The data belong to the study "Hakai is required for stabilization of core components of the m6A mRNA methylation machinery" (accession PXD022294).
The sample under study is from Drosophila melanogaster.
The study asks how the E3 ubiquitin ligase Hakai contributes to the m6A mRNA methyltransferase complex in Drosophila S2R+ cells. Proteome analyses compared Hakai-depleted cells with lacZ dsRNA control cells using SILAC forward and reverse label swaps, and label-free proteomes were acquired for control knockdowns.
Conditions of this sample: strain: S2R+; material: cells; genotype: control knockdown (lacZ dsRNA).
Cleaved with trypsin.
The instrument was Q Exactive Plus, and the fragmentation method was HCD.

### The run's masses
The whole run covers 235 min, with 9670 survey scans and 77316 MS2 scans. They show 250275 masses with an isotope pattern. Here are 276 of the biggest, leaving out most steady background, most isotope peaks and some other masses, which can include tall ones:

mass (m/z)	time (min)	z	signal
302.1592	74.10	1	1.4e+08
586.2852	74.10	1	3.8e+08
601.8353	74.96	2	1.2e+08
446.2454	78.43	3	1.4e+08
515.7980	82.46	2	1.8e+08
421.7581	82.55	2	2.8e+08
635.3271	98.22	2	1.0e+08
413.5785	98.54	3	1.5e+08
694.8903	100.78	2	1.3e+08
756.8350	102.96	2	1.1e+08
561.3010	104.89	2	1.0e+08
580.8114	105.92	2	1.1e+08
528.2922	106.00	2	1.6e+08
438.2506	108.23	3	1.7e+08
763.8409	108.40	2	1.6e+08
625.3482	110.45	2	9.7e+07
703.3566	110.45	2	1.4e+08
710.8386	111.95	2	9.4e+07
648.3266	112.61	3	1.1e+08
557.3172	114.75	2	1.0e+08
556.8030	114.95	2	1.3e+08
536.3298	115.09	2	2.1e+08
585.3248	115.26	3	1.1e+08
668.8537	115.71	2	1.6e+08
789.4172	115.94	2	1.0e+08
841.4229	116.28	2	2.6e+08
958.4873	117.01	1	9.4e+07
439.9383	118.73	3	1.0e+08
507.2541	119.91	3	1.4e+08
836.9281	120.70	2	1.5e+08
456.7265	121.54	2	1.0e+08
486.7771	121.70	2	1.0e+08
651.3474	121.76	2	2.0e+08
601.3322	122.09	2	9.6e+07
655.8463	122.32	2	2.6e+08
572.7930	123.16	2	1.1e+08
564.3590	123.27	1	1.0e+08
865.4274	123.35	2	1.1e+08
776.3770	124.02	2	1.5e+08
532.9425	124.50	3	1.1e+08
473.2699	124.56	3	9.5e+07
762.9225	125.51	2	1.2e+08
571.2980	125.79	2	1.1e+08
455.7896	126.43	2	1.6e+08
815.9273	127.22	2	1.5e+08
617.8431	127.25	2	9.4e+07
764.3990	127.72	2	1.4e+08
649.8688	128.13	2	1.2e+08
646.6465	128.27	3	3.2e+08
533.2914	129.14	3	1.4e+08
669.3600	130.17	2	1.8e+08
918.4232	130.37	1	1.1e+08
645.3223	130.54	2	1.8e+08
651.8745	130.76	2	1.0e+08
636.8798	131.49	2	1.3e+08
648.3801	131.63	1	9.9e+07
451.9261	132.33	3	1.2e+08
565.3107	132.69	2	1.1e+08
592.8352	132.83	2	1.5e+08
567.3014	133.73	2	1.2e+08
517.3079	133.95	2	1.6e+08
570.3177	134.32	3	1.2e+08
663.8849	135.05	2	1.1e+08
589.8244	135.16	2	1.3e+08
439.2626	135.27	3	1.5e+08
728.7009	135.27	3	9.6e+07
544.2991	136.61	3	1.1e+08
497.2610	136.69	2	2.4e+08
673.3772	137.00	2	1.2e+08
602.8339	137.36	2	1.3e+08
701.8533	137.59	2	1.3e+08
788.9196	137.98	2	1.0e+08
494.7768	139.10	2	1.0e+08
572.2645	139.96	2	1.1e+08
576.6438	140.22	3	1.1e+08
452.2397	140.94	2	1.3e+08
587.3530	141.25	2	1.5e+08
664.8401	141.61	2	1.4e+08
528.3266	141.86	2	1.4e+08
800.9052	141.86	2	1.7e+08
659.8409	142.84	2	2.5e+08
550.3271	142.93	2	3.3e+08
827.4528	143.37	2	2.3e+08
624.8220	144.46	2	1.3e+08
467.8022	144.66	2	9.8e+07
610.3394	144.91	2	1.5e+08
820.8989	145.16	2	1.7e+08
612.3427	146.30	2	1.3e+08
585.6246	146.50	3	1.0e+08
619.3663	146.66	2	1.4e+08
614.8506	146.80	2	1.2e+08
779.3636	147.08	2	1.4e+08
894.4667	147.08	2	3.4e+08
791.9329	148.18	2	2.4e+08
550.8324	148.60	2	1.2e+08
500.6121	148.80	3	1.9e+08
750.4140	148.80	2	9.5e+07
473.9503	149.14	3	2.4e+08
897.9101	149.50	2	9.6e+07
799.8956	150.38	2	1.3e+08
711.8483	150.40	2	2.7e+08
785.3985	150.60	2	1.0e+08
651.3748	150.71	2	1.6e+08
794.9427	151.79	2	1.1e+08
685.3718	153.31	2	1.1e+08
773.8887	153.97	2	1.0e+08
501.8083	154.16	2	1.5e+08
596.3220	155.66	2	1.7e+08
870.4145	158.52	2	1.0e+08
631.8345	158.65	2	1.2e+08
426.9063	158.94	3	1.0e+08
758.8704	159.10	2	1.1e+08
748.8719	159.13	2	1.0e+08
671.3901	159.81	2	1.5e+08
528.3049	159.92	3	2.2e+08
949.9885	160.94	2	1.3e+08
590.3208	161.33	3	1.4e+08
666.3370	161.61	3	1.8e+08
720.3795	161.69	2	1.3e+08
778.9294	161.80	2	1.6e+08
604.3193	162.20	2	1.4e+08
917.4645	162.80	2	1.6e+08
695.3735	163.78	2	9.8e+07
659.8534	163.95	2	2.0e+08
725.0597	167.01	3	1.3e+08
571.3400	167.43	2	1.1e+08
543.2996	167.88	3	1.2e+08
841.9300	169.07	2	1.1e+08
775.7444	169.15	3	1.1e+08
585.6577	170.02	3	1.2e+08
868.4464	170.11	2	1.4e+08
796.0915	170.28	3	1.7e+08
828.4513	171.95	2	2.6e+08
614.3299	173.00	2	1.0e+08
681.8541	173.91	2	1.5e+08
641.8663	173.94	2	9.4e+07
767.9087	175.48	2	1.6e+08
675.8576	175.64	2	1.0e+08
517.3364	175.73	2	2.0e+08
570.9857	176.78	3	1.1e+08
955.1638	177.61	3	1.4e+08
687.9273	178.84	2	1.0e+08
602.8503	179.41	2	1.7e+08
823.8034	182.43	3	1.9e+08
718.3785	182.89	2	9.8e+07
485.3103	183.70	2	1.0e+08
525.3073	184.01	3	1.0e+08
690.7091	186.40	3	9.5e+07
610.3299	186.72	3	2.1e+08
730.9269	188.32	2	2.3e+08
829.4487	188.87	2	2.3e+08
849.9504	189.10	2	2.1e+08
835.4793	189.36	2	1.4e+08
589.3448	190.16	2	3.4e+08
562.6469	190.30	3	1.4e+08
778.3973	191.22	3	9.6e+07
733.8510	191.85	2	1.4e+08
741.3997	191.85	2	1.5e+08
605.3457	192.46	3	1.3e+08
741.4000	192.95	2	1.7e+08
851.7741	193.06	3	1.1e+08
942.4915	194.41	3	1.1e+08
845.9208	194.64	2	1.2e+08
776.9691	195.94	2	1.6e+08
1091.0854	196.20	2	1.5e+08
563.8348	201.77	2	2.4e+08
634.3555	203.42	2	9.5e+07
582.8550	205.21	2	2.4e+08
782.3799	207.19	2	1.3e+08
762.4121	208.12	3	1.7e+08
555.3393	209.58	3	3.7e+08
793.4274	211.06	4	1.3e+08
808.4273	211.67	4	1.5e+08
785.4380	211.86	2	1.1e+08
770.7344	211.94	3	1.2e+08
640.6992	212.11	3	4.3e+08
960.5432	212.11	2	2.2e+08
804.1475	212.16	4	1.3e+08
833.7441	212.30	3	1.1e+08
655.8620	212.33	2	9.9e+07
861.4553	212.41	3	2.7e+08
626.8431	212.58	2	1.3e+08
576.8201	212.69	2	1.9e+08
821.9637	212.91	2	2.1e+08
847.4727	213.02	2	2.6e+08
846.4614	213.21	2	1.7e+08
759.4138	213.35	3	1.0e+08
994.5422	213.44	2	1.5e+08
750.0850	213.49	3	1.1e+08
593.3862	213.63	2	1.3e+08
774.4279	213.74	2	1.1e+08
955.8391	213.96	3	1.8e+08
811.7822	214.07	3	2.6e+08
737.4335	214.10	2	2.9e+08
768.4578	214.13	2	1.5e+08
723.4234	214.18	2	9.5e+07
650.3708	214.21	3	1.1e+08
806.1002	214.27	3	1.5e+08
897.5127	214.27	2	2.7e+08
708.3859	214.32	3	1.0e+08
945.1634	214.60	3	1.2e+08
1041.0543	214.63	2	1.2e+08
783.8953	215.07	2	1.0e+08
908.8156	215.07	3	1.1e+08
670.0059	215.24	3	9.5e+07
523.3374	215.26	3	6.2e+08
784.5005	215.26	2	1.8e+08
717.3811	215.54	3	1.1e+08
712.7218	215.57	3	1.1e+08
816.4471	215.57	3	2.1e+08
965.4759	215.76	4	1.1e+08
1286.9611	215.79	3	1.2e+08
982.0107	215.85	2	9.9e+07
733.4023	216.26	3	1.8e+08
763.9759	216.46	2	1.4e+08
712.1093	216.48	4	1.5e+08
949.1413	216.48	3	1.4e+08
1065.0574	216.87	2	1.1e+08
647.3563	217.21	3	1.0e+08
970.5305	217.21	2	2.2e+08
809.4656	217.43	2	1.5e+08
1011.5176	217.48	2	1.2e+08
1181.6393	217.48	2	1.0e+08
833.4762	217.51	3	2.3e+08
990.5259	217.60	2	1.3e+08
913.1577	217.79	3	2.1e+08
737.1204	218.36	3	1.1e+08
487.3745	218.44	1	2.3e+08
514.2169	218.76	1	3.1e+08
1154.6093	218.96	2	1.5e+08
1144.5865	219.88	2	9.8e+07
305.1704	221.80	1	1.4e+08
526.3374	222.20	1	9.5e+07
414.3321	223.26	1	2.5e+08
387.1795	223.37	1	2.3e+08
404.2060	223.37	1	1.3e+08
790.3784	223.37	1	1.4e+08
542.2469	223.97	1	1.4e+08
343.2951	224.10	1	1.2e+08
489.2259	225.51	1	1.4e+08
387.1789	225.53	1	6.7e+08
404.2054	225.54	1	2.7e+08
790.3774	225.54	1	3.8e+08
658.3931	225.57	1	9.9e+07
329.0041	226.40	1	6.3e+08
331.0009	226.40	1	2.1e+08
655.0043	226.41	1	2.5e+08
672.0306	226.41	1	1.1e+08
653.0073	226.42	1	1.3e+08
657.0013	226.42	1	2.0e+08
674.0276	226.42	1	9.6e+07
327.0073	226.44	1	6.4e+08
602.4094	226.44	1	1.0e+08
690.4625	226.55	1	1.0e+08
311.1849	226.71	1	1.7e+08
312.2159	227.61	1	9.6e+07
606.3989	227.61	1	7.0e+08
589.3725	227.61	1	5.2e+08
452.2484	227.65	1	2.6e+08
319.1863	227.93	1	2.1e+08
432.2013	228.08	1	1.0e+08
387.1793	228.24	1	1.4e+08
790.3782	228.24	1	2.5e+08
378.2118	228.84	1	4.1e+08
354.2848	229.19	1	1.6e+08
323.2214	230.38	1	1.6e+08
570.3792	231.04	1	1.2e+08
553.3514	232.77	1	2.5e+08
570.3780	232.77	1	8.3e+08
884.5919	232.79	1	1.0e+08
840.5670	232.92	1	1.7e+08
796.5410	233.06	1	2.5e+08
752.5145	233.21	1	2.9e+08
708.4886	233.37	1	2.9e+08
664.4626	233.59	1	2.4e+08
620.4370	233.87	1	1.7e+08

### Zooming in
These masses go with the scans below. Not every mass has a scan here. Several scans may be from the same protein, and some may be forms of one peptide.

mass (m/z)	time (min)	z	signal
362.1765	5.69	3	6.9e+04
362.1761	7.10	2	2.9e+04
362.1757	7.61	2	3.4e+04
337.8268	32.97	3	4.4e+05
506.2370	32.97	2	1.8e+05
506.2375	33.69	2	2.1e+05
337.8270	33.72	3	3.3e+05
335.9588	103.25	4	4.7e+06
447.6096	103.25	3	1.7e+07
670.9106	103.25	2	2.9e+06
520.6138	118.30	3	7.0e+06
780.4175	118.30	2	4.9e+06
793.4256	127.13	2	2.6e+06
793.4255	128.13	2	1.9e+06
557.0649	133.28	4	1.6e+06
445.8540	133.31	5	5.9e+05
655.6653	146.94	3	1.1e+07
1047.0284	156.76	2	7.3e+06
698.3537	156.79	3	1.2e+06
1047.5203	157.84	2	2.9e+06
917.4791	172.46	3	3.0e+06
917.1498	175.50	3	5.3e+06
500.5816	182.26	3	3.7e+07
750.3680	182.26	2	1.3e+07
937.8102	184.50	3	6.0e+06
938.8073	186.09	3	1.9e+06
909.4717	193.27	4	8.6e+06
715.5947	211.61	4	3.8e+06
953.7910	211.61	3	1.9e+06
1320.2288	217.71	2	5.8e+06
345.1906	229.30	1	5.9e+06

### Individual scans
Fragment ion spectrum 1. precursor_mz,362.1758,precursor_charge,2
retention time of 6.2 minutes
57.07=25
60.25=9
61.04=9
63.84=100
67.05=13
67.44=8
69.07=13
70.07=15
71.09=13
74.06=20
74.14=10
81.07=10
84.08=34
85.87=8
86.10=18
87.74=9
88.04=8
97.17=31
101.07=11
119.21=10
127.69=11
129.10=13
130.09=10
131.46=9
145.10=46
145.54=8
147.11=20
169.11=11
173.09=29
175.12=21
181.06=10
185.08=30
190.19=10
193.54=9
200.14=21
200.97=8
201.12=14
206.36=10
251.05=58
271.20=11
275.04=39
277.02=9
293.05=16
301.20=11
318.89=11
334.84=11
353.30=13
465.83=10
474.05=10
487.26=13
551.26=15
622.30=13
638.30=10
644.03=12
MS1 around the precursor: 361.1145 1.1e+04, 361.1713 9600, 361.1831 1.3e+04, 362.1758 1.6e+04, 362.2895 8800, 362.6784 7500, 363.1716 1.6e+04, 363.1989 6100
Candidate: TAASM(+15.99)AR, probability 45%
Source protein: Brahma associated protein 155 kDa (mor, Q9VF03), if the peptide is right
Peak identities: y1 = 175.12, y5 = 551.26, y6 = 622.30, b2 = 173.09, y5-CH4SO = 487.26, a1 = 74.06, a2 = 145.10

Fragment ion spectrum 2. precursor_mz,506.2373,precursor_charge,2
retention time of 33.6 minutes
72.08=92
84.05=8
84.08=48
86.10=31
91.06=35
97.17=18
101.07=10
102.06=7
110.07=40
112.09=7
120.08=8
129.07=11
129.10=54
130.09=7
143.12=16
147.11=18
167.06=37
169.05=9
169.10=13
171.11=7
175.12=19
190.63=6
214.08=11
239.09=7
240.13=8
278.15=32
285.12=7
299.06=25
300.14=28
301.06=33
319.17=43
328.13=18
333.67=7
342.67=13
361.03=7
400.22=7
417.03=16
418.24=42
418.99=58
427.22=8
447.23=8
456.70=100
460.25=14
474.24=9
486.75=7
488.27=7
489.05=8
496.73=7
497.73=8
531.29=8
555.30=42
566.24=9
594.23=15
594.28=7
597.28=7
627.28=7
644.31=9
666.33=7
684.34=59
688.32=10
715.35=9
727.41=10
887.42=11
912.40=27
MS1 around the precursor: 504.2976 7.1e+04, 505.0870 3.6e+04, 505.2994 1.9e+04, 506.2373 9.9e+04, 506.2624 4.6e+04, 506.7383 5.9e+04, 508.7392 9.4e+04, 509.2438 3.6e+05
Candidate: VC(+125.05)EHVGSR, probability 99%
Source protein: Brahma associated protein 155 kDa (mor, Q9VF03)
Peak identities: y1 = 175.12, y3 = 319.17, y4 = 418.24, y5 = 555.30, y5^2 = 278.15, y6 = 684.34, y6^2 = 342.67, y7 = 912.40, y7^2 = 456.70, b2 = 328.13, b4 = 594.23, y6-H2O = 666.33, y6-H2O^2 = 333.67, a2 = 300.14, a4 = 566.24, imm. V = 72.08, imm. E-H2O = 84.05, imm. E = 102.06, imm. H = 110.07, imm. R-NH3 = 112.09
Looks chimeric with: KTANDSAAGAVAPTSR/3 at m/z 506.26, with y4 = 460.25, y5 = 531.29, b7 = 688.32, b10 = 887.42

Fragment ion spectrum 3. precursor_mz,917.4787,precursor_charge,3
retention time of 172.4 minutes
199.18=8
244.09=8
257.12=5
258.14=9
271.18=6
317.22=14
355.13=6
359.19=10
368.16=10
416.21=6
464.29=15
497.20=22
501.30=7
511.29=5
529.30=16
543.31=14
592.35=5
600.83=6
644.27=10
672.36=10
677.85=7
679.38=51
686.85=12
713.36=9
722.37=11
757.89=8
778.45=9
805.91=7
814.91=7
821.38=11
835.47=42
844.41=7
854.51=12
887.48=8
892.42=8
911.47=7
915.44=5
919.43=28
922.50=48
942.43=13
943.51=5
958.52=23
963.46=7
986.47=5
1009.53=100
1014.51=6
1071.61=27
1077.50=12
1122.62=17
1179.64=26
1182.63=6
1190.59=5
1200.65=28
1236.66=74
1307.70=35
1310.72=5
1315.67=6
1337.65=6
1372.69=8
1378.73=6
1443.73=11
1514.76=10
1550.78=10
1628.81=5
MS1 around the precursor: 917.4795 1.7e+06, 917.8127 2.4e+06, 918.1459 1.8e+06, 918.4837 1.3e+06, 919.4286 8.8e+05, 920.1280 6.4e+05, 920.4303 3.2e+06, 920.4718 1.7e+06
Candidate: SGLTGIKTEALEN(+0.98)GAAGGLSSGVSQFGLK, probability 99%
Source protein: Brahma associated protein 155 kDa (mor, Q9VF03)
Peak identities: y3 = 317.22, y4 = 464.29, y5 = 592.35, y6 = 679.38, y7 = 778.45, y8 = 835.47, y9 = 922.50, y10 = 1009.53, y11 = 1122.62, y12 = 1179.64, y13 = 1236.66, y14 = 1307.70, y15 = 1378.73, y17 = 1550.78, b3 = 258.14, b4 = 359.19, b5 = 416.21, b6 = 529.30, b9 = 887.48, b10 = 958.52, b11 = 1071.61, b12 = 1200.65, b12^2 = 600.83, b13 = 1315.67, b14 = 1372.69, b14^2 = 686.85, b15 = 1443.73, b15^2 = 722.37, b16 = 1514.76, b16^2 = 757.89, b18 = 1628.81, b18^2 = 814.91, b6-H2O = 511.29, b12-H2O = 1182.63, b14-H2O^2 = 677.85, b15-H2O^2 = 713.36, b18-H2O^2 = 805.91, a6 = 501.30, precursor-H2O^3 = 911.47, internal-N(+0.98)GA = 244.09, internal-GAAG = 257.12

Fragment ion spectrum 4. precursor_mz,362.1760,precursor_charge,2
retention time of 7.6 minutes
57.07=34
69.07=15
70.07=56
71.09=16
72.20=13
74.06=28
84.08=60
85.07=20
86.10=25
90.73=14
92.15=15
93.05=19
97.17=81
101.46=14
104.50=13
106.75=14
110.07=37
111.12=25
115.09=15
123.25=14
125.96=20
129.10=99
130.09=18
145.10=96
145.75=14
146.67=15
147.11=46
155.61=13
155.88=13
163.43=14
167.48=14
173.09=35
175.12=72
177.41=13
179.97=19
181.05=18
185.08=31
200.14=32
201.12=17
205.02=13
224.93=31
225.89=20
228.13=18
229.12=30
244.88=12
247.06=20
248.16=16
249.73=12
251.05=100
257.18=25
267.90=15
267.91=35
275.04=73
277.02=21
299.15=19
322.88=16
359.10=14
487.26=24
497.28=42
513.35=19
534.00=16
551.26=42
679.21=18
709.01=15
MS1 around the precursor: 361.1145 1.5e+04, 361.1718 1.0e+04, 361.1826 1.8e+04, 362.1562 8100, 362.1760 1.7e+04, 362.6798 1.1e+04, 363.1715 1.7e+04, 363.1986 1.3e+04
Candidate: no peptide assigned

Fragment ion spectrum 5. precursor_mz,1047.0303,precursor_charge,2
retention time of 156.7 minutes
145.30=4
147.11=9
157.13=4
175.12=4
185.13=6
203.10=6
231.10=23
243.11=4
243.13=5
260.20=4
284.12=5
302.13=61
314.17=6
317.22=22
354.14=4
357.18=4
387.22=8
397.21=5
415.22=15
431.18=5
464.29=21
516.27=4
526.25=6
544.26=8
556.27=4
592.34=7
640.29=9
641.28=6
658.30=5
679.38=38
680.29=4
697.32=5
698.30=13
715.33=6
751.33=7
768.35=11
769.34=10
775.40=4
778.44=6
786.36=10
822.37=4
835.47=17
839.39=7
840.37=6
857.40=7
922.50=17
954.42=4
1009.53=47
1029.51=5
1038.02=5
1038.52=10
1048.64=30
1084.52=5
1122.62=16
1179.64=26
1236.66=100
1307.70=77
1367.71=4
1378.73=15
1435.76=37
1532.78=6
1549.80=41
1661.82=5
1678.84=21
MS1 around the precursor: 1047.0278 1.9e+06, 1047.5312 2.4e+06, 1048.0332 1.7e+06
Compared with scan 3, this peptide measures about 657.37 Da lighter. Shared peaks include scan 3's y8, y9, y10, y11, y12, y13, y14 and y15. Shifted by that mass: scan 3's b13 to 658.30 (b6 here), b14 to 715.33 (b7 here), b15 to 786.36 (b8 here), b16 to 857.40 (b9 here).
Candidate: TEALENGAAGGLSSGVSQFGLK, probability 99%
Source protein: Brahma associated protein 155 kDa (mor, Q9VF03)
Peak identities: y1 = 147.11, y2 = 260.20, y3 = 317.22, y4 = 464.29, y5 = 592.34, y6 = 679.38, y7 = 778.44, y8 = 835.47, y9 = 922.50, y10 = 1009.53, y11 = 1122.62, y12 = 1179.64, y13 = 1236.66, y14 = 1307.70, y15 = 1378.73, y16 = 1435.76, y17 = 1549.80, y17^2 = 775.40, y18 = 1678.84, b2 = 231.10, b3 = 302.13, b4 = 415.22, b5 = 544.26, b6 = 658.30, b7 = 715.33, b8 = 786.36, b9 = 857.40, b12 = 1084.52, y17-NH3 = 1532.78, y18-NH3 = 1661.82, b3-H2O = 284.12, b4-H2O = 397.21, b5-H2O = 526.25, b6-H2O = 640.29, b6-NH3 = 641.28, b7-H2O = 697.32, b7-NH3 = 698.30, b8-H2O = 768.35, b8-NH3 = 769.34, b9-H2O = 839.39, b9-NH3 = 840.37, b11-NH3 = 954.42, a2 = 203.10, a4 = 387.22, a5 = 516.27, precursor-H2O^2 = 1038.02, precursor-NH3^2 = 1038.52, internal-AL-CO = 157.13, internal-AL = 185.13, internal-NGA = 243.11, internal-LE = 243.13, internal-EAL = 314.17, internal-LEN = 357.18

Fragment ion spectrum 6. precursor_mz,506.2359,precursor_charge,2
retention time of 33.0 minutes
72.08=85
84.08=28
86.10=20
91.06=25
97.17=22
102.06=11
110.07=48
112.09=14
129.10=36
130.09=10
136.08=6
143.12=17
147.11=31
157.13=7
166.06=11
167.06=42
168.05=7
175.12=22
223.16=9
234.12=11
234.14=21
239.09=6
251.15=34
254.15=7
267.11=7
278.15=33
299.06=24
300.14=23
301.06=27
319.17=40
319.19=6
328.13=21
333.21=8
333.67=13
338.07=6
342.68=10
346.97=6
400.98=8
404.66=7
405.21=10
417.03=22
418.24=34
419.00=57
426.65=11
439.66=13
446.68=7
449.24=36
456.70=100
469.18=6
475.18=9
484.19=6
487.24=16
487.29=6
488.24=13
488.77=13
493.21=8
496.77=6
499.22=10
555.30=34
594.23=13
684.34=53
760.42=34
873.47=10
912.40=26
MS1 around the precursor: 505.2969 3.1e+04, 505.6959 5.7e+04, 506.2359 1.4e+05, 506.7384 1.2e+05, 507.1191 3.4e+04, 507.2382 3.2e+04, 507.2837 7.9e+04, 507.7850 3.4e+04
The same precursor as scan 2. Recurring here: scan 2's y3, y4, y5, y5^2, y6, y6^2, y7 and y7^2.
Candidate: VC(+125.05)EHVGSR, probability 99%
Source protein: Brahma associated protein 155 kDa (mor, Q9VF03)
Peak identities: y1 = 175.12, y3 = 319.17, y4 = 418.24, y5 = 555.30, y5^2 = 278.15, y6 = 684.34, y6^2 = 342.68, y7 = 912.40, y7^2 = 456.70, b2 = 328.13, b4 = 594.23, y6-H2O^2 = 333.67, a2 = 300.14, internal-EH = 267.11, imm. V = 72.08, imm. E = 102.06, imm. H = 110.07, imm. R-NH3 = 112.09

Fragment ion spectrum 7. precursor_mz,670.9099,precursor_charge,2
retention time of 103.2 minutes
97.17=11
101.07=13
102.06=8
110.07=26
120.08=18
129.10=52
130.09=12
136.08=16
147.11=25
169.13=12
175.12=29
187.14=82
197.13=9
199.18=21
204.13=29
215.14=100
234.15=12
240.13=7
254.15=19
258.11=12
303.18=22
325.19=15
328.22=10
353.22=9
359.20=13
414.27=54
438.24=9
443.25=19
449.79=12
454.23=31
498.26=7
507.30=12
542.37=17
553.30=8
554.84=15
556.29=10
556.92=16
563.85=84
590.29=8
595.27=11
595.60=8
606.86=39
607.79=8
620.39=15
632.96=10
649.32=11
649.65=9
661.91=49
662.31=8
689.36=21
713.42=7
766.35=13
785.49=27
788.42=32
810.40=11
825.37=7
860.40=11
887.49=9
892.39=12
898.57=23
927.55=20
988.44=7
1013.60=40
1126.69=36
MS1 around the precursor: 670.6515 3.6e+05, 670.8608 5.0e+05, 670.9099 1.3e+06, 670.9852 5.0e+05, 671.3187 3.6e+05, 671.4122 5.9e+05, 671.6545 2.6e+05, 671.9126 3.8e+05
Candidate: TLLDLDKKPLGK, probability 99%
Source protein: Brahma associated protein 155 kDa (mor, Q9VF03)
Peak identities: y1 = 147.11, y2 = 204.13, y4 = 414.27, y5 = 542.37, y7 = 785.49, y8 = 898.57, y8^2 = 449.79, y9 = 1013.60, y9^2 = 507.30, y10 = 1126.69, y10^2 = 563.85, y11^2 = 620.39, b2 = 215.14, b3 = 328.22, b4 = 443.25, b8 = 927.55, y1-H2O = 129.10, y1-NH3 = 130.09, y10-H2O^2 = 554.84, b2-H2O = 197.13, a2 = 187.14, precursor-H2O^2 = 661.91

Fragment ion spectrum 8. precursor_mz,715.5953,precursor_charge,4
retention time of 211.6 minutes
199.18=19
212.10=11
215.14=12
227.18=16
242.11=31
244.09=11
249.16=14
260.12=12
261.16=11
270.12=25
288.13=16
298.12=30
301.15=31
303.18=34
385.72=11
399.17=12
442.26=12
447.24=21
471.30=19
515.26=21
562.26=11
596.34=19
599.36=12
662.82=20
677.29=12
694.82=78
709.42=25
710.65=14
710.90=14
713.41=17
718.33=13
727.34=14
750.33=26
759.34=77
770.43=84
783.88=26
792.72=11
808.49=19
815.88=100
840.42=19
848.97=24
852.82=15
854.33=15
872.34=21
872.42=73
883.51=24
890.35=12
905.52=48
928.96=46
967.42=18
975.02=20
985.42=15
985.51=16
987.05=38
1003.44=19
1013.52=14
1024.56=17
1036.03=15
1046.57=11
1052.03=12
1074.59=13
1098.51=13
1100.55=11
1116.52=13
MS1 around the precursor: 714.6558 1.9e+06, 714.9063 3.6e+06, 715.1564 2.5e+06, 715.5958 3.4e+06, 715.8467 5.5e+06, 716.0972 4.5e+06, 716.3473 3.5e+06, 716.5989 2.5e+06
Candidate: EWTDQETLLLLEGLEM(+15.99)HKDDWNK, probability 99%
Source protein: Brahma associated protein 155 kDa (mor, Q9VF03)
Peak identities: y2 = 261.16, y3 = 447.24, y4 = 562.26, y5 = 677.29, y11^2 = 694.82, y12^2 = 759.34, y13^2 = 815.88, y14^2 = 872.42, y15^2 = 928.96, y16^2 = 985.51, y17^2 = 1036.03, y18^2 = 1100.55, b7 = 890.35, b8 = 1003.44, b9 = 1116.52, y11-CH4SO^2 = 662.82, y12-CH4SO^2 = 727.34, y12-H2O^2 = 750.33, y13-CH4SO^2 = 783.88, y14-CH4SO^2 = 840.42, b2-H2O = 298.12, b3-H2O = 399.17, b7-H2O = 872.34, b8-H2O = 985.42, b9-H2O = 1098.51, a2 = 288.13, internal-LL-CO = 199.18, internal-TL = 215.14, internal-LL = 227.18, internal-DQ = 244.09

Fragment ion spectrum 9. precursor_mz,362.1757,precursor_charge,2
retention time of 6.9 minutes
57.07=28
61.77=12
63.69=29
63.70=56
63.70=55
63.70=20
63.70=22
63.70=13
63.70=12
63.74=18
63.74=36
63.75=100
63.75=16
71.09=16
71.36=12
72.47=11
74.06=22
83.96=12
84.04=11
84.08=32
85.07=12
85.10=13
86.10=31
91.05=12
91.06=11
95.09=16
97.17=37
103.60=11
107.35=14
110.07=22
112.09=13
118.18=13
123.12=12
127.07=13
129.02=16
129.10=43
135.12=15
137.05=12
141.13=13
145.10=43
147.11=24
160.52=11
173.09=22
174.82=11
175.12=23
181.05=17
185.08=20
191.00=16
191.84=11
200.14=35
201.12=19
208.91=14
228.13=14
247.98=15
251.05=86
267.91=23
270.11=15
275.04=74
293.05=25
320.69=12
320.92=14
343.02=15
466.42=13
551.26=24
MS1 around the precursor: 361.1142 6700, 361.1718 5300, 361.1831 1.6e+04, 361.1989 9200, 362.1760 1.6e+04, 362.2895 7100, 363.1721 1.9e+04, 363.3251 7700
Candidate: no confident match

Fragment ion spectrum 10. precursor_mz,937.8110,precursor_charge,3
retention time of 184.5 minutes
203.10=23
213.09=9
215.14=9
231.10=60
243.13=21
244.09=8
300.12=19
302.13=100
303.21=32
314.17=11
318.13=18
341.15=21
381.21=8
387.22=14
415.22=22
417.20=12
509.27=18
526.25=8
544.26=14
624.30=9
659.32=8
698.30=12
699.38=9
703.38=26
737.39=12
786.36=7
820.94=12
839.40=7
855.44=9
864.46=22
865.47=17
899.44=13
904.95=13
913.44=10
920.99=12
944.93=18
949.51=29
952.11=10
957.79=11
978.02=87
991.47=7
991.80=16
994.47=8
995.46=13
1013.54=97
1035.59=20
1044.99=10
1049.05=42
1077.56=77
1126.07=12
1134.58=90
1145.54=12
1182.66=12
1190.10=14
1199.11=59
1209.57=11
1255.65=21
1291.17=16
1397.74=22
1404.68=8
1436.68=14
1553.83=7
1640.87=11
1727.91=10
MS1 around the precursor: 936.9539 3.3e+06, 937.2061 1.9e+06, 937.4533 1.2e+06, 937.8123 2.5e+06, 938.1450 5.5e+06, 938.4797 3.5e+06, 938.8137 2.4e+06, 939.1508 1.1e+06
Against scan 5, this peptide measures about 718.37 Da heavier. Recurring here: scan 5's b2, b3, b4, b5 and b8. Moved by the same mass: scan 5's y1 to 865.47 (y7 here), y3 to 1035.59 (y9 here), y4 to 1182.66 (y10 here), y6 to 1397.74 (y12 here), y8 to 1553.83 (y14 here).
Candidate: TEALENGAAGGLSSGVSQFGLKLDQYAK, probability 99%
Source protein: Brahma associated protein 155 kDa (mor, Q9VF03)
Peak identities: y3 = 381.21, y4 = 509.27, y5 = 624.30, y6 = 737.39, y7 = 865.47, y9 = 1035.59, y10 = 1182.66, y12 = 1397.74, y12^2 = 699.38, y14 = 1553.83, y15 = 1640.87, y15^2 = 820.94, y16 = 1727.91, y16^2 = 864.46, y17^2 = 920.99, y18^2 = 949.51, y19^2 = 978.02, y20^2 = 1013.54, y21^2 = 1049.05, y22^2 = 1077.56, y23^2 = 1134.58, y24^2 = 1199.11, y25^2 = 1255.65, y26^2 = 1291.17, b2 = 231.10, b3 = 302.13, b4 = 415.22, b5 = 544.26, b8 = 786.36, y16-H2O^2 = 855.44, y23-NH3^2 = 1126.07, y24-H2O^2 = 1190.10, b2-H2O = 213.09, b5-H2O = 526.25, b7-NH3 = 698.30, a2 = 203.10, a4 = 387.22, internal-LE-CO = 215.14, internal-LE = 243.13, internal-EN = 244.09, internal-EAL = 314.17

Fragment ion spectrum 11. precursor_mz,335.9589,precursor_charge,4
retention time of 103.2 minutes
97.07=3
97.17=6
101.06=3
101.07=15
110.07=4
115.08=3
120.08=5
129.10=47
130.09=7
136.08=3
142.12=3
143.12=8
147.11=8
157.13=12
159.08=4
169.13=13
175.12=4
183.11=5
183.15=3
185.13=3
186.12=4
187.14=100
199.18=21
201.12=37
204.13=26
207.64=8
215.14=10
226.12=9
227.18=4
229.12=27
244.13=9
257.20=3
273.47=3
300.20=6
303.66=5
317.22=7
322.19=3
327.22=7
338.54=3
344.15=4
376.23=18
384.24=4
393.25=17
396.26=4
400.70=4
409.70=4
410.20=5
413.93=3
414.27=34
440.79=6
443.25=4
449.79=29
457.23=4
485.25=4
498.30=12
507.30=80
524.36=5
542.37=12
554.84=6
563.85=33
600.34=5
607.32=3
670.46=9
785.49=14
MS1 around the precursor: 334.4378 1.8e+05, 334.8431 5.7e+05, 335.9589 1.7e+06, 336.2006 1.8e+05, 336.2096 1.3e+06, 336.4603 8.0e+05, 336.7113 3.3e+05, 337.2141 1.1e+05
The same neutral mass as scan 7, in a different charge state and at about the same time. Recurring here: scan 7's y1, y2, y4, y5, y7, y8^2, y9^2 and y10^2.
Candidate: TLLDLDKKPLGK, probability 99%
Source protein: Brahma associated protein 155 kDa (mor, Q9VF03)
Peak identities: y1 = 147.11, y2 = 204.13, y3 = 317.22, y4 = 414.27, y4^2 = 207.64, y5 = 542.37, y6 = 670.46, y7 = 785.49, y7^2 = 393.25, y8^2 = 449.79, y8^3 = 300.20, y9^2 = 507.30, y9^3 = 338.54, y10^2 = 563.85, y10^3 = 376.23, y11^3 = 413.93, b2 = 215.14, b4 = 443.25, y1-H2O = 129.10, y1-NH3 = 130.09, y2-H2O = 186.12, y4-H2O = 396.26, y6-NH3^2 = 327.22, y7-H2O^2 = 384.24, y8-H2O^2 = 440.79, y9-H2O^2 = 498.30, y10-H2O^2 = 554.84, a2 = 187.14, internal-LL-CO = 199.18, internal-LD-CO = 201.12, internal-LL = 227.18, internal-LD = 229.12, internal-DK = 244.13, internal-KK = 257.20, internal-DLD = 344.15, internal-LDLD = 457.23

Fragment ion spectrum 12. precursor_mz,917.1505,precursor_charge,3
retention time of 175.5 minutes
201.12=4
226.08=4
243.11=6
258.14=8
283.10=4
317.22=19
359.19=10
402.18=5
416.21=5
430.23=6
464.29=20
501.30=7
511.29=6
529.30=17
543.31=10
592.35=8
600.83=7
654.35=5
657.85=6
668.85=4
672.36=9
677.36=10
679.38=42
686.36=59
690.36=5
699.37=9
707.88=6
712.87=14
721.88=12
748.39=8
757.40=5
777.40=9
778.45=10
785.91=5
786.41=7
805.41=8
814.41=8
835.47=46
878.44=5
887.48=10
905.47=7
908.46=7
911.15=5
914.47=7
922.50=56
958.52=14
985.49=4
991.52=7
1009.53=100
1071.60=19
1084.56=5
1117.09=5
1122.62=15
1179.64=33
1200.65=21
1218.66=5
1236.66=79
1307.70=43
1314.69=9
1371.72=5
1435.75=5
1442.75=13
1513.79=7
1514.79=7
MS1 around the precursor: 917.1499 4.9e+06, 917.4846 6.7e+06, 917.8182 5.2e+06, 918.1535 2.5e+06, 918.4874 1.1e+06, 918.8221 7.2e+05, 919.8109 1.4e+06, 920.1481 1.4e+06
Against scan 3, this peptide measures about 0.98 Da lighter. The peaks in common include scan 3's y7, y8, y9, y10, y11, y12, y13 and y14. Moved by the same mass, divided by the ion's charge: scan 3's b13 to 1314.69, b14 to 1371.72, b14^2 to 686.36, b15 to 1442.75, b15^2 to 721.88.
Candidate: SGLTGIKTEALENGAAGGLSSGVSQFGLK, probability 99%
Source protein: Brahma associated protein 155 kDa (mor, Q9VF03)
Peak identities: y3 = 317.22, y4 = 464.29, y5 = 592.35, y6 = 679.38, y7 = 778.45, y8 = 835.47, y9 = 922.50, y10 = 1009.53, y11 = 1122.62, y12 = 1179.64, y13 = 1236.66, y14 = 1307.70, y14^2 = 654.35, y16 = 1435.75, b3 = 258.14, b4 = 359.19, b5 = 416.21, b6 = 529.30, b9 = 887.48, b10 = 958.52, b11 = 1071.60, b12 = 1200.65, b12^2 = 600.83, b13 = 1314.69, b13^2 = 657.85, b14 = 1371.72, b14^2 = 686.36, b15 = 1442.75, b15^2 = 721.88, b16 = 1513.79, b16^2 = 757.40, b17^2 = 785.91, b20^2 = 914.47, y9-NH3 = 905.47, y10-H2O = 991.52, y13-H2O = 1218.66, b6-H2O = 511.29, b14-H2O^2 = 677.36, b15-H2O^2 = 712.87, b16-H2O^2 = 748.39, b17-NH3^2 = 777.40, b18-H2O^2 = 805.41, a6 = 501.30, precursor-H2O^3 = 911.15, internal-LS = 201.12, internal-NGA = 243.11, internal-KTEA = 430.23, b17^2 13C = 786.41, b16 13C = 1514.79

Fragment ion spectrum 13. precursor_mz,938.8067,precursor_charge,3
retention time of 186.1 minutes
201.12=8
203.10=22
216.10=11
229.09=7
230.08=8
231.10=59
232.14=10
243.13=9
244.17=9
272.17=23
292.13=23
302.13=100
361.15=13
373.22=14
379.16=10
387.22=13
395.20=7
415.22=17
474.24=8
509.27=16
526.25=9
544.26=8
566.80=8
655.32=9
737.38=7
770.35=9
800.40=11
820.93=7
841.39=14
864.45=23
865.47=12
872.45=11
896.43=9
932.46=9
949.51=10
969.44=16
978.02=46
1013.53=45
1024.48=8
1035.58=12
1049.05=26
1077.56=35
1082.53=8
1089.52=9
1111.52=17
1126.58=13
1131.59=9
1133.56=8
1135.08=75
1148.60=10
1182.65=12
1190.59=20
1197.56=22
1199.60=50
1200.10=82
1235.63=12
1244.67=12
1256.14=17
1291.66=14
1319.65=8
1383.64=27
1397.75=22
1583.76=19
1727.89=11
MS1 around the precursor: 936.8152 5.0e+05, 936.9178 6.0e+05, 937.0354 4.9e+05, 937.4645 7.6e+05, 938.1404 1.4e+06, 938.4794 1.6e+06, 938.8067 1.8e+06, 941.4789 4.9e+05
Candidate: TEALEN(+0.98)GAAGGLSSGVSQFGLKLDQYAK selected as M+2, probability 90%
Source protein: Brahma associated protein 155 kDa (mor, Q9VF03)
Peak identities: y4 = 509.27, y6 = 737.38, y7 = 865.47, y9 = 1035.58, y10 = 1182.65, y12 = 1397.75, y15^2 = 820.93, y16 = 1727.89, y16^2 = 864.45, y18^2 = 949.51, y19^2 = 978.02, y20^2 = 1013.53, y21^2 = 1049.05, y22^2 = 1077.56, y23^2 = 1135.08, y24^2 = 1199.60, y25^2 = 1256.14, y26^2 = 1291.66, b2 = 231.10, b3 = 302.13, b4 = 415.22, b5 = 544.26, y2-NH3 = 201.12, y24-H2O^2 = 1190.59, b5-H2O = 526.25, a2 = 203.10, a4 = 387.22, precursor-NH3^3 = 932.46, internal-SQ = 216.10, internal-LE = 243.13, internal-QY = 292.13, y24^2 13C = 1200.10

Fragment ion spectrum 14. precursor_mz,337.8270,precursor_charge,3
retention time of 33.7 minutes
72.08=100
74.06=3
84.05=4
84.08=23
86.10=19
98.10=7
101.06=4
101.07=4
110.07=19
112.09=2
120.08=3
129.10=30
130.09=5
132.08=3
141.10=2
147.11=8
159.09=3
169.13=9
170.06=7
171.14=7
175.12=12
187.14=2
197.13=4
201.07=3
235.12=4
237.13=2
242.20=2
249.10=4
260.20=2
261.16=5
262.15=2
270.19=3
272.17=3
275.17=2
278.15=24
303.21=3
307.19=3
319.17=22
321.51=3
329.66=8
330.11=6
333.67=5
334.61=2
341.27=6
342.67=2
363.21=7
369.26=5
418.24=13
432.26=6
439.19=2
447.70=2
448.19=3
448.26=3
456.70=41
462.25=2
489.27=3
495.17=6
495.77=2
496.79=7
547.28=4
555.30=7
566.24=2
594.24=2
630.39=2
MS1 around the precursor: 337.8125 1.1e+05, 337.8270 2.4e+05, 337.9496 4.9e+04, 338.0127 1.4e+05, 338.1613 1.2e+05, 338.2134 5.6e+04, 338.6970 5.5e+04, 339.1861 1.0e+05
Same neutral mass as scan 2, at another charge and at about the same time. Recurring here: that scan's b4, y1, y3, y4, y5, y5^2, y6^2 and y7^2.
Candidate: VC(+125.05)EHVGSR, probability 99%
Source protein: Brahma associated protein 155 kDa (mor, Q9VF03)
Peak identities: y1 = 175.12, y2 = 262.15, y3 = 319.17, y4 = 418.24, y5 = 555.30, y5^2 = 278.15, y6^2 = 342.67, y7^2 = 456.70, b4 = 594.24, y6-H2O^2 = 333.67, y7-H2O^2 = 447.70, y7-NH3^2 = 448.19, a4 = 566.24, internal-HV = 237.13, internal-C(+125.05)EH = 495.17, imm. V = 72.08, imm. E-H2O = 84.05, imm. H = 110.07, imm. R-NH3 = 112.09

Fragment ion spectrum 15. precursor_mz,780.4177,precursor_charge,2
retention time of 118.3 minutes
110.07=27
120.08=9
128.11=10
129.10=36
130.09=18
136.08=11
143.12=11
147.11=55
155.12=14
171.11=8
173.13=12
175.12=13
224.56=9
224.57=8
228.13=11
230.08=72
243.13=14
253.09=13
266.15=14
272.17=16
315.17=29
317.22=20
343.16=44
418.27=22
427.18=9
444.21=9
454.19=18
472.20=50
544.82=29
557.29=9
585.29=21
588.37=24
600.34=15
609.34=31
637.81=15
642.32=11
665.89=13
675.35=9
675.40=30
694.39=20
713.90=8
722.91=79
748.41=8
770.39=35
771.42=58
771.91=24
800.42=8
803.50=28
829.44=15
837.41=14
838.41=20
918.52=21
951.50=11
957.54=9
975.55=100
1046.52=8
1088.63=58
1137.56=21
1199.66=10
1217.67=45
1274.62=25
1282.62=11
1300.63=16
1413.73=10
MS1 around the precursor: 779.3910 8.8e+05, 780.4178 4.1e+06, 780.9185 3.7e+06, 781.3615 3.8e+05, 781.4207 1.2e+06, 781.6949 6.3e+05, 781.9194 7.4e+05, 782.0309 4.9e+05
Candidate: DGGLELGDKSGLTGIK, probability 99%
Source protein: Brahma associated protein 155 kDa (mor, Q9VF03)
Peak identities: y1 = 147.11, y3 = 317.22, y4 = 418.27, y6 = 588.37, y7 = 675.40, y8 = 803.50, y9 = 918.52, y10 = 975.55, y11 = 1088.63, y11^2 = 544.82, y12 = 1217.67, y12^2 = 609.34, y13^2 = 665.89, y14^2 = 694.39, y15^2 = 722.91, b3 = 230.08, b4 = 343.16, b5 = 472.20, b6 = 585.29, b14 = 1300.63, b15 = 1413.73, y1-H2O = 129.10, y1-NH3 = 130.09, y10-H2O = 957.54, y12-H2O = 1199.66, y12-H2O^2 = 600.34, y15-H2O^2 = 713.90, b5-H2O = 454.19, b14-H2O = 1282.62, a4 = 315.17, a5 = 444.21, a6 = 557.29, precursor-H2O^2 = 771.42, precursor-NH3^2 = 771.91, internal-GL-CO = 143.12, internal-GL = 171.11, internal-GGL = 228.13, internal-LE = 243.13

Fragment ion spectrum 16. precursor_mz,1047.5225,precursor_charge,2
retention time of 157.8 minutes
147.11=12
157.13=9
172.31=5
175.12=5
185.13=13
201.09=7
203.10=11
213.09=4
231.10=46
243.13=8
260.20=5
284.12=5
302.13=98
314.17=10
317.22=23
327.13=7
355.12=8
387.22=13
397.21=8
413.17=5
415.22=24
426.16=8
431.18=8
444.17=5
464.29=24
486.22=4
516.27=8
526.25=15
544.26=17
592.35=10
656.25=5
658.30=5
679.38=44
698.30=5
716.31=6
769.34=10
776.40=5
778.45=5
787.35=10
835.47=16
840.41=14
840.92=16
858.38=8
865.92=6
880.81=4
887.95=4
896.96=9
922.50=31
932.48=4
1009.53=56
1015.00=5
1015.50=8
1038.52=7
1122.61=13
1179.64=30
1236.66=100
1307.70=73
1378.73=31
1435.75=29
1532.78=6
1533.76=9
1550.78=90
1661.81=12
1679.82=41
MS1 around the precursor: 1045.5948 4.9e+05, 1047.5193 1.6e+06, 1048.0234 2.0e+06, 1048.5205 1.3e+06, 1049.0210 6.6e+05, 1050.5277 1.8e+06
Against scan 5, the neutral mass is about 0.98 Da heavier. Recurring here: that scan's y9, y10, y11, y12, y13, y14, y15 and y16. Shifted by that mass: scan 5's b7 to 716.31, b8 to 787.35, b9 to 858.38, y17 to 1550.78, y18 to 1679.82.
Candidate: TEALEN(+0.98)GAAGGLSSGVSQFGLK, probability 99%
Source protein: Brahma associated protein 155 kDa (mor, Q9VF03)
Peak identities: y1 = 147.11, y2 = 260.20, y3 = 317.22, y4 = 464.29, y5 = 592.35, y6 = 679.38, y7 = 778.45, y8 = 835.47, y9 = 922.50, y10 = 1009.53, y11 = 1122.61, y12 = 1179.64, y13 = 1236.66, y14 = 1307.70, y15 = 1378.73, y16 = 1435.75, y17 = 1550.78, y18 = 1679.82, y18^2 = 840.41, y19^2 = 896.96, y20^2 = 932.48, b2 = 231.10, b3 = 302.13, b4 = 415.22, b5 = 544.26, b7 = 716.31, b8 = 787.35, b9 = 858.38, y17-H2O = 1532.78, y17-NH3 = 1533.76, y18-H2O = 1661.81, y19-H2O^2 = 887.95, b2-H2O = 213.09, b3-H2O = 284.12, b4-H2O = 397.21, b5-H2O = 526.25, b7-H2O = 698.30, b8-H2O = 769.34, a2 = 203.10, a4 = 387.22, a5 = 516.27, precursor-H2O^2 = 1038.52, internal-AL-CO = 157.13, internal-AL = 185.13, internal-EA = 201.09, internal-LE = 243.13, internal-EAL = 314.17, y18^2 13C = 840.92

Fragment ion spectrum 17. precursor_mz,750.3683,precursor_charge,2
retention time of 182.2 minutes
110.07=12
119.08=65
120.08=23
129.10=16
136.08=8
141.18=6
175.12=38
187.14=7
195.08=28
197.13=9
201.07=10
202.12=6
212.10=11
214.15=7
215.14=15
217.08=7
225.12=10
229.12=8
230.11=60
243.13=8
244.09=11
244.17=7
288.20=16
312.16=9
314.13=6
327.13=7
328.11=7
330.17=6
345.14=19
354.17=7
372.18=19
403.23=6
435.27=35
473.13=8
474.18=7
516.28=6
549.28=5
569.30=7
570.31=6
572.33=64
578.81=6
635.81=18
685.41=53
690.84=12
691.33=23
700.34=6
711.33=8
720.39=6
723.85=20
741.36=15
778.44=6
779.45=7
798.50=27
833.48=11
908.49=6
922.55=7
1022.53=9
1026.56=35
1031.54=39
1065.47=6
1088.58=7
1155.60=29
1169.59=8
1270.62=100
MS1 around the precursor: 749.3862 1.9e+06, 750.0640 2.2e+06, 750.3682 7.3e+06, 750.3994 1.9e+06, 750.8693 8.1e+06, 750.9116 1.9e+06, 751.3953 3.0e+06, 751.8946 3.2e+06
Candidate: TQDEC(+125.05)ILHFLR, probability 99%
Source protein: Brahma associated protein 155 kDa (mor, Q9VF03)
Peak identities: y1 = 175.12, y2 = 288.20, y3 = 435.27, y4 = 572.33, y5 = 685.41, y6 = 798.50, y7 = 1026.56, y8 = 1155.60, y9 = 1270.62, y9^2 = 635.81, b2 = 230.11, b3 = 345.14, b4 = 474.18, b8 = 1065.47, y8-H2O^2 = 569.30, y10-H2O^2 = 690.84, y10-NH3^2 = 691.33, b2-H2O = 212.10, b3-H2O = 327.13, b3-NH3 = 328.11, a2 = 202.12, precursor-H2O^2 = 741.36, internal-QD = 244.09, internal-DEC(+125.05) = 473.13, imm. H = 110.07, imm. F = 120.08

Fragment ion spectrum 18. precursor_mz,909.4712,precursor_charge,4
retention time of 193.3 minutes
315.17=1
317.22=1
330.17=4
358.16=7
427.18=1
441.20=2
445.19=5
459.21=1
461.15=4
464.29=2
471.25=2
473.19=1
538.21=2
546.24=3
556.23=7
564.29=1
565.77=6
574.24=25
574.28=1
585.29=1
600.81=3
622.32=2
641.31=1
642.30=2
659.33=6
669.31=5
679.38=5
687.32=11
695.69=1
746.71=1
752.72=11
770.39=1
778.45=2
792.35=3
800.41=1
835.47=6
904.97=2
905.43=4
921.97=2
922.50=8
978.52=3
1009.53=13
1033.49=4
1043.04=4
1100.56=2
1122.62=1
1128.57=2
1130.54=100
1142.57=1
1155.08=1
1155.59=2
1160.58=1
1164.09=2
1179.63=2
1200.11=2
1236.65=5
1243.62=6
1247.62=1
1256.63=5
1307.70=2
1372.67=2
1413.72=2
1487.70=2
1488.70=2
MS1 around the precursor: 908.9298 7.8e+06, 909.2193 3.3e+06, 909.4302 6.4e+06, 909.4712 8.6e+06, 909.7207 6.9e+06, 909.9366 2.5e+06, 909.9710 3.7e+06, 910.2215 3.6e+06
Candidate: DGGLELGDKSGLTGIKTEALENGAAGGLSSGVSQFGLK selected as M+1, probability 95%
Source protein: Brahma associated protein 155 kDa (mor, Q9VF03)
Peak identities: y3 = 317.22, y4 = 464.29, y6 = 679.38, y7 = 778.45, y8 = 835.47, y9 = 922.50, y10 = 1009.53, y11 = 1122.62, y12 = 1179.63, y13 = 1236.65, y14 = 1307.70, b6 = 585.29, b12 = 1142.57, b13 = 1243.62, b13^2 = 622.32, b15 = 1413.72, b19^2 = 921.97, b20^2 = 978.52, b21^2 = 1043.04, b21^3 = 695.69, b23^2 = 1128.57, b23^3 = 752.72, b24^2 = 1164.09, b27^2 = 1256.63, b24-H2O^2 = 1155.08, b27-H2O^2 = 1247.62, precursor-NH3^4 = 904.97, internal-VSQ = 315.17, b24-H2O^2 13C = 1155.59

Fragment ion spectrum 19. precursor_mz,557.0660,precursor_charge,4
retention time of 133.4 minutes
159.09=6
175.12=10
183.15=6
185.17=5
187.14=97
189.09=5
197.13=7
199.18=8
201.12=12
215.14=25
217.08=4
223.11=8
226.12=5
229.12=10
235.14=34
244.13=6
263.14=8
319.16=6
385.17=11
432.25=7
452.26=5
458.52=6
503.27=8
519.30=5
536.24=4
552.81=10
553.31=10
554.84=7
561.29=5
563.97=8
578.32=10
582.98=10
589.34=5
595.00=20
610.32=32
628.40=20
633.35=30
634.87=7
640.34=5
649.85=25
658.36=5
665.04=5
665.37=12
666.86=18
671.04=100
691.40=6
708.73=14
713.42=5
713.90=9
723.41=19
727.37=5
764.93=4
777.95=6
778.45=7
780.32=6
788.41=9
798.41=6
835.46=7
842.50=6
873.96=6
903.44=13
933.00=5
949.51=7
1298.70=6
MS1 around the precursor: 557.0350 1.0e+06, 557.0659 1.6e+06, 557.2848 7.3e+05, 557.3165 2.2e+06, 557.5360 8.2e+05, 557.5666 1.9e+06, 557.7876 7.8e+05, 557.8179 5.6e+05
Against scan 11, the neutral mass is about 884.43 Da heavier. Recurring here: scan 11's b2. Moved by the same mass, divided by the ion's charge: scan 11's y4 to 1298.70 (y13 here), y4^2 to 649.85 (y13^2 here), y7^2 to 835.46 (y16^2 here), y8^3 to 595.00 (y17^3 here), y9^2 to 949.51 (y18^2 here).
Candidate: TLLDLDKKPLGKDGGLELGDK, probability 99%
Source protein: Brahma associated protein 155 kDa (mor, Q9VF03)
Peak identities: y3 = 319.16, y4 = 432.25, y5 = 561.29, y8 = 788.41, y9 = 903.44, y13 = 1298.70, y13^2 = 649.85, y14^2 = 713.90, y15^2 = 777.95, y16^2 = 835.46, y17^3 = 595.00, y18^2 = 949.51, y18^3 = 633.35, y19^3 = 671.04, y20^3 = 708.73, b2 = 215.14, y2-H2O = 244.13, b2-H2O = 197.13, a2 = 187.14, precursor-NH3^4 = 552.81, internal-LD-CO = 201.12, internal-LD = 229.12, y15^2 13C = 778.45

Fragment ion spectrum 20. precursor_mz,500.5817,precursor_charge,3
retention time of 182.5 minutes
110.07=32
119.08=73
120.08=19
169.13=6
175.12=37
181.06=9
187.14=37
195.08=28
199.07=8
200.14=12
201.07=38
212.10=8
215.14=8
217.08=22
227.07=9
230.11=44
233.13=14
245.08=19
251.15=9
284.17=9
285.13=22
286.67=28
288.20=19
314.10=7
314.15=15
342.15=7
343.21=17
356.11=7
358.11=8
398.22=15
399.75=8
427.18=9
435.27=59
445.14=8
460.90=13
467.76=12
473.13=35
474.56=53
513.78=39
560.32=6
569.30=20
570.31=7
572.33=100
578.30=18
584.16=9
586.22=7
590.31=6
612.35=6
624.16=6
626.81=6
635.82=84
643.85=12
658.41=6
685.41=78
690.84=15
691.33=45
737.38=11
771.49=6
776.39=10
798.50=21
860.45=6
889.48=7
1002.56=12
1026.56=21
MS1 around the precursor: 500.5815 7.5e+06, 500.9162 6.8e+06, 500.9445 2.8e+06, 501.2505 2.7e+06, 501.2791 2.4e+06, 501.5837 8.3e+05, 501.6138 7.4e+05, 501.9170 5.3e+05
Same neutral mass as scan 17, at another charge and at about the same time. Recurring here: scan 17's y1, y2, y3, y4, y5, y6, y7 and y9^2.
Candidate: TQDEC(+125.05)ILHFLR, probability 99%
Source protein: Brahma associated protein 155 kDa (mor, Q9VF03)
Peak identities: y1 = 175.12, y2 = 288.20, y3 = 435.27, y4 = 572.33, y4^2 = 286.67, y5 = 685.41, y5^2 = 343.21, y6 = 798.50, y6^2 = 399.75, y7 = 1026.56, y7^2 = 513.78, y8^2 = 578.30, y9^2 = 635.82, b2 = 230.11, y8-H2O^2 = 569.30, y9-H2O^2 = 626.81, y10-H2O^2 = 690.84, y10-NH3^2 = 691.33, b2-H2O = 212.10, internal-DE-CO = 217.08, internal-DE-H2O = 227.07, internal-DE = 245.08, internal-LH = 251.15, internal-HF = 285.13, internal-C(+125.05)I-CO = 314.15, internal-C(+125.05)I = 342.15, internal-EC(+125.05) = 358.11, internal-LHF = 398.22, internal-DEC(+125.05) = 473.13, internal-DEC(+125.05)I = 586.22, imm. H = 110.07, imm. F = 120.08

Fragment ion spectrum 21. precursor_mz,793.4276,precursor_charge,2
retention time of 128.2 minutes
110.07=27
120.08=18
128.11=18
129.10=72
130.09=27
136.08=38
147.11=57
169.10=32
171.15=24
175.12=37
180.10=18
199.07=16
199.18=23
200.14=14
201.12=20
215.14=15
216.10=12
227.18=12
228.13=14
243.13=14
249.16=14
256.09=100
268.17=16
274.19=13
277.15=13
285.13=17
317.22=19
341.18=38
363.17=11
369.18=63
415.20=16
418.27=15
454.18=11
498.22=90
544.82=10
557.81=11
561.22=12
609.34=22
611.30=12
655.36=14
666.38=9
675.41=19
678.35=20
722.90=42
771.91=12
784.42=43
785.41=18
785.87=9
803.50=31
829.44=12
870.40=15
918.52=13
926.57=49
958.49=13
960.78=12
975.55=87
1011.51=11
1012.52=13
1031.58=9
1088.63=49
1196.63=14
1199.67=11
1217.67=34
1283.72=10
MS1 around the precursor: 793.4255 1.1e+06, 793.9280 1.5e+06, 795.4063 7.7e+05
Against scan 15, this peptide measures about 26.02 Da heavier. Recurring here: that scan's y8, y9, y10, y11, y11^2, y12, y12^2 and y15^2. Moved by the same mass: that scan's b3 to 256.09, b4 to 369.18, b5 to 498.22, b6 to 611.30.
Candidate: (+26.02)-DGGLELGDKSGLTGIK, probability 90%
Source protein: Brahma associated protein 155 kDa (mor, Q9VF03)
Peak identities: y1 = 147.11, y3 = 317.22, y4 = 418.27, y7 = 675.41, y8 = 803.50, y9 = 918.52, y10 = 975.55, y11 = 1088.63, y11^2 = 544.82, y12 = 1217.67, y12^2 = 609.34, y15^2 = 722.90, b2 = 199.07, b3 = 256.09, b4 = 369.18, b5 = 498.22, b6 = 611.30, y1-H2O = 129.10, y1-NH3 = 130.09, y12-H2O = 1199.67, a4 = 341.18, precursor-H2O^2 = 784.42, internal-LT = 215.14, internal-GGL = 228.13, internal-LE = 243.13

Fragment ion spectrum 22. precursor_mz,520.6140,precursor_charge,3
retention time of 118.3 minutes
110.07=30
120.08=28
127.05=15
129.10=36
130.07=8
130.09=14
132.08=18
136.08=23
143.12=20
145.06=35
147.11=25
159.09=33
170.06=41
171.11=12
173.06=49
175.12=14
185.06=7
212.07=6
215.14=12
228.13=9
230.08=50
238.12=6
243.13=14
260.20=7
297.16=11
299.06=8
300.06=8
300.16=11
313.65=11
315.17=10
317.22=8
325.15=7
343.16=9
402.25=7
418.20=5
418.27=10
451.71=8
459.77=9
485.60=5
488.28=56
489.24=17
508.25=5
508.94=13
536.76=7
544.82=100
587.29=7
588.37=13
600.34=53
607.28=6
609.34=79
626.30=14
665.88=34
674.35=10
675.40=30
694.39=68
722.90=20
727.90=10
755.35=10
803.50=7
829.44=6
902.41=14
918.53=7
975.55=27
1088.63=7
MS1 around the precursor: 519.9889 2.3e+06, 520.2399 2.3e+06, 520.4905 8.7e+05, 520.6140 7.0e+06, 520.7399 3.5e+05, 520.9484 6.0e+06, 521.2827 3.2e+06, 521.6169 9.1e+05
The same neutral mass as scan 15, at another charge and at about the same time. The peaks in common include scan 15's y9, y10, y11, y11^2, y12^2, y13^2, y14^2 and y15^2.
Candidate: DGGLELGDKSGLTGIK, probability 99%
Source protein: Brahma associated protein 155 kDa (mor, Q9VF03)
Peak identities: y1 = 147.11, y2 = 260.20, y3 = 317.22, y4 = 418.27, y6 = 588.37, y7 = 675.40, y8 = 803.50, y8^2 = 402.25, y9 = 918.53, y9^2 = 459.77, y10 = 975.55, y10^2 = 488.28, y11 = 1088.63, y11^2 = 544.82, y12^2 = 609.34, y13^2 = 665.88, y14^2 = 694.39, y15^2 = 722.90, b2 = 173.06, b3 = 230.08, b4 = 343.16, y1-H2O = 129.10, y1-NH3 = 130.09, y12-H2O^2 = 600.34, b3-H2O = 212.07, b4-H2O = 325.15, a2 = 145.06, a4 = 315.17, internal-GL-CO = 143.12, internal-GL = 171.11, internal-LT = 215.14, internal-GGL = 228.13, internal-LE = 243.13, internal-GLE = 300.16

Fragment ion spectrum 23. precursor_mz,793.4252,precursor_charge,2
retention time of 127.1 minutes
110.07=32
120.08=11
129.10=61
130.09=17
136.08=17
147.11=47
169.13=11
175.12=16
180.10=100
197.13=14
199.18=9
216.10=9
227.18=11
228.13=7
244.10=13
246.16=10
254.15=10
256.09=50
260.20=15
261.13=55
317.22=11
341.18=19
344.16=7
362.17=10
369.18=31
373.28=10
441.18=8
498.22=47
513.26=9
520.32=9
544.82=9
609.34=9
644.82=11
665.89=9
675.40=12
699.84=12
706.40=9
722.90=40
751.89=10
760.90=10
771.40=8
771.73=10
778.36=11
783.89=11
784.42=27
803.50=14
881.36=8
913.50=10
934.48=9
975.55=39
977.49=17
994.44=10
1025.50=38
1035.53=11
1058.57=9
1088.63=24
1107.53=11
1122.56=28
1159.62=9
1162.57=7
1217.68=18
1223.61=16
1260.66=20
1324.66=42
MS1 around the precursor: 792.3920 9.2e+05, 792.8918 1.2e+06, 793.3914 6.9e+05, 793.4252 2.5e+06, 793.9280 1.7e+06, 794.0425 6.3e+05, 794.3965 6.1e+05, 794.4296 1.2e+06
Same precursor as scan 21. Recurring here: that scan's y7, y8, y10, y11, y11^2, y12, y12^2 and y15^2.
Candidate: (+26.02)-DGGLELGDKSGLTGIK, probability 90%
Source protein: Brahma associated protein 155 kDa (mor, Q9VF03)
Peak identities: y1 = 147.11, y2 = 260.20, y3 = 317.22, y7 = 675.40, y8 = 803.50, y10 = 975.55, y11 = 1088.63, y11^2 = 544.82, y12 = 1217.68, y12^2 = 609.34, y13^2 = 665.89, y15^2 = 722.90, b3 = 256.09, b4 = 369.18, b5 = 498.22, y1-H2O = 129.10, y1-NH3 = 130.09, a4 = 341.18, precursor-H2O^2 = 784.42, internal-GGL = 228.13

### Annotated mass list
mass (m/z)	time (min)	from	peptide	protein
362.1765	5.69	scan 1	TAASM(+15.99)AR (only a guess)	mor, if the peptide is right
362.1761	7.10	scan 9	unknown	-
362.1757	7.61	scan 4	unknown	-
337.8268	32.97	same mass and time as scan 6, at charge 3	VC(+125.05)EHVGSR	mor
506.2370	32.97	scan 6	VC(+125.05)EHVGSR	mor
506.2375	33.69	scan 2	VC(+125.05)EHVGSR	mor
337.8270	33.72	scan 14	VC(+125.05)EHVGSR	mor
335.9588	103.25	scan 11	TLLDLDKKPLGK	mor
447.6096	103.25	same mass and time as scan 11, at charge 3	TLLDLDKKPLGK	mor
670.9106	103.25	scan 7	TLLDLDKKPLGK	mor
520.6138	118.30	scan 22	DGGLELGDKSGLTGIK	mor
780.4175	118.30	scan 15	DGGLELGDKSGLTGIK	mor
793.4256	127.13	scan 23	(+26.02)-DGGLELGDKSGLTGIK	mor
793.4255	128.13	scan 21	(+26.02)-DGGLELGDKSGLTGIK	mor
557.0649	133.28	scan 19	TLLDLDKKPLGKDGGLELGDK	mor
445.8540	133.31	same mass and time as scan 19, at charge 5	TLLDLDKKPLGKDGGLELGDK	mor
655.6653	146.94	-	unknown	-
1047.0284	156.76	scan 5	TEALENGAAGGLSSGVSQFGLK	mor
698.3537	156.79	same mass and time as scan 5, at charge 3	TEALENGAAGGLSSGVSQFGLK	mor
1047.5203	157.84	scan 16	TEALEN(+0.98)GAAGGLSSGVSQFGLK	mor
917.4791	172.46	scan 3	SGLTGIKTEALEN(+0.98)GAAGGLSSGVSQFGLK	mor
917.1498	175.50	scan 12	SGLTGIKTEALENGAAGGLSSGVSQFGLK	mor
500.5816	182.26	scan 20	TQDEC(+125.05)ILHFLR	mor
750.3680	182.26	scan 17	TQDEC(+125.05)ILHFLR	mor
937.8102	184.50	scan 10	TEALENGAAGGLSSGVSQFGLKLDQYAK	mor
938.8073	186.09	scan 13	TEALEN(+0.98)GAAGGLSSGVSQFGLKLDQYAK selected as M+2	mor
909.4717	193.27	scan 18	DGGLELGDKSGLTGIKTEALENGAAGGLSSGVSQFGLK selected as M+1	mor
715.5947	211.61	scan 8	EWTDQETLLLLEGLEM(+15.99)HKDDWNK	mor
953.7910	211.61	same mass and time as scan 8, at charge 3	EWTDQETLLLLEGLEM(+15.99)HKDDWNK	mor
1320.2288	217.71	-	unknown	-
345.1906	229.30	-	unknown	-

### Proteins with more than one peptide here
- Scans 2, 3, 5, 6, 7, 8, 10, 11, 12, 13, 14, 15, 16, 17, 18, 19, 20, 21, 22 and 23: 10 peptides of Brahma associated protein 155 kDa (mor, Q9VF03). These scans cover residues 583-638 and 654-695 of its 1209 residues. Scan 1 may belong here too.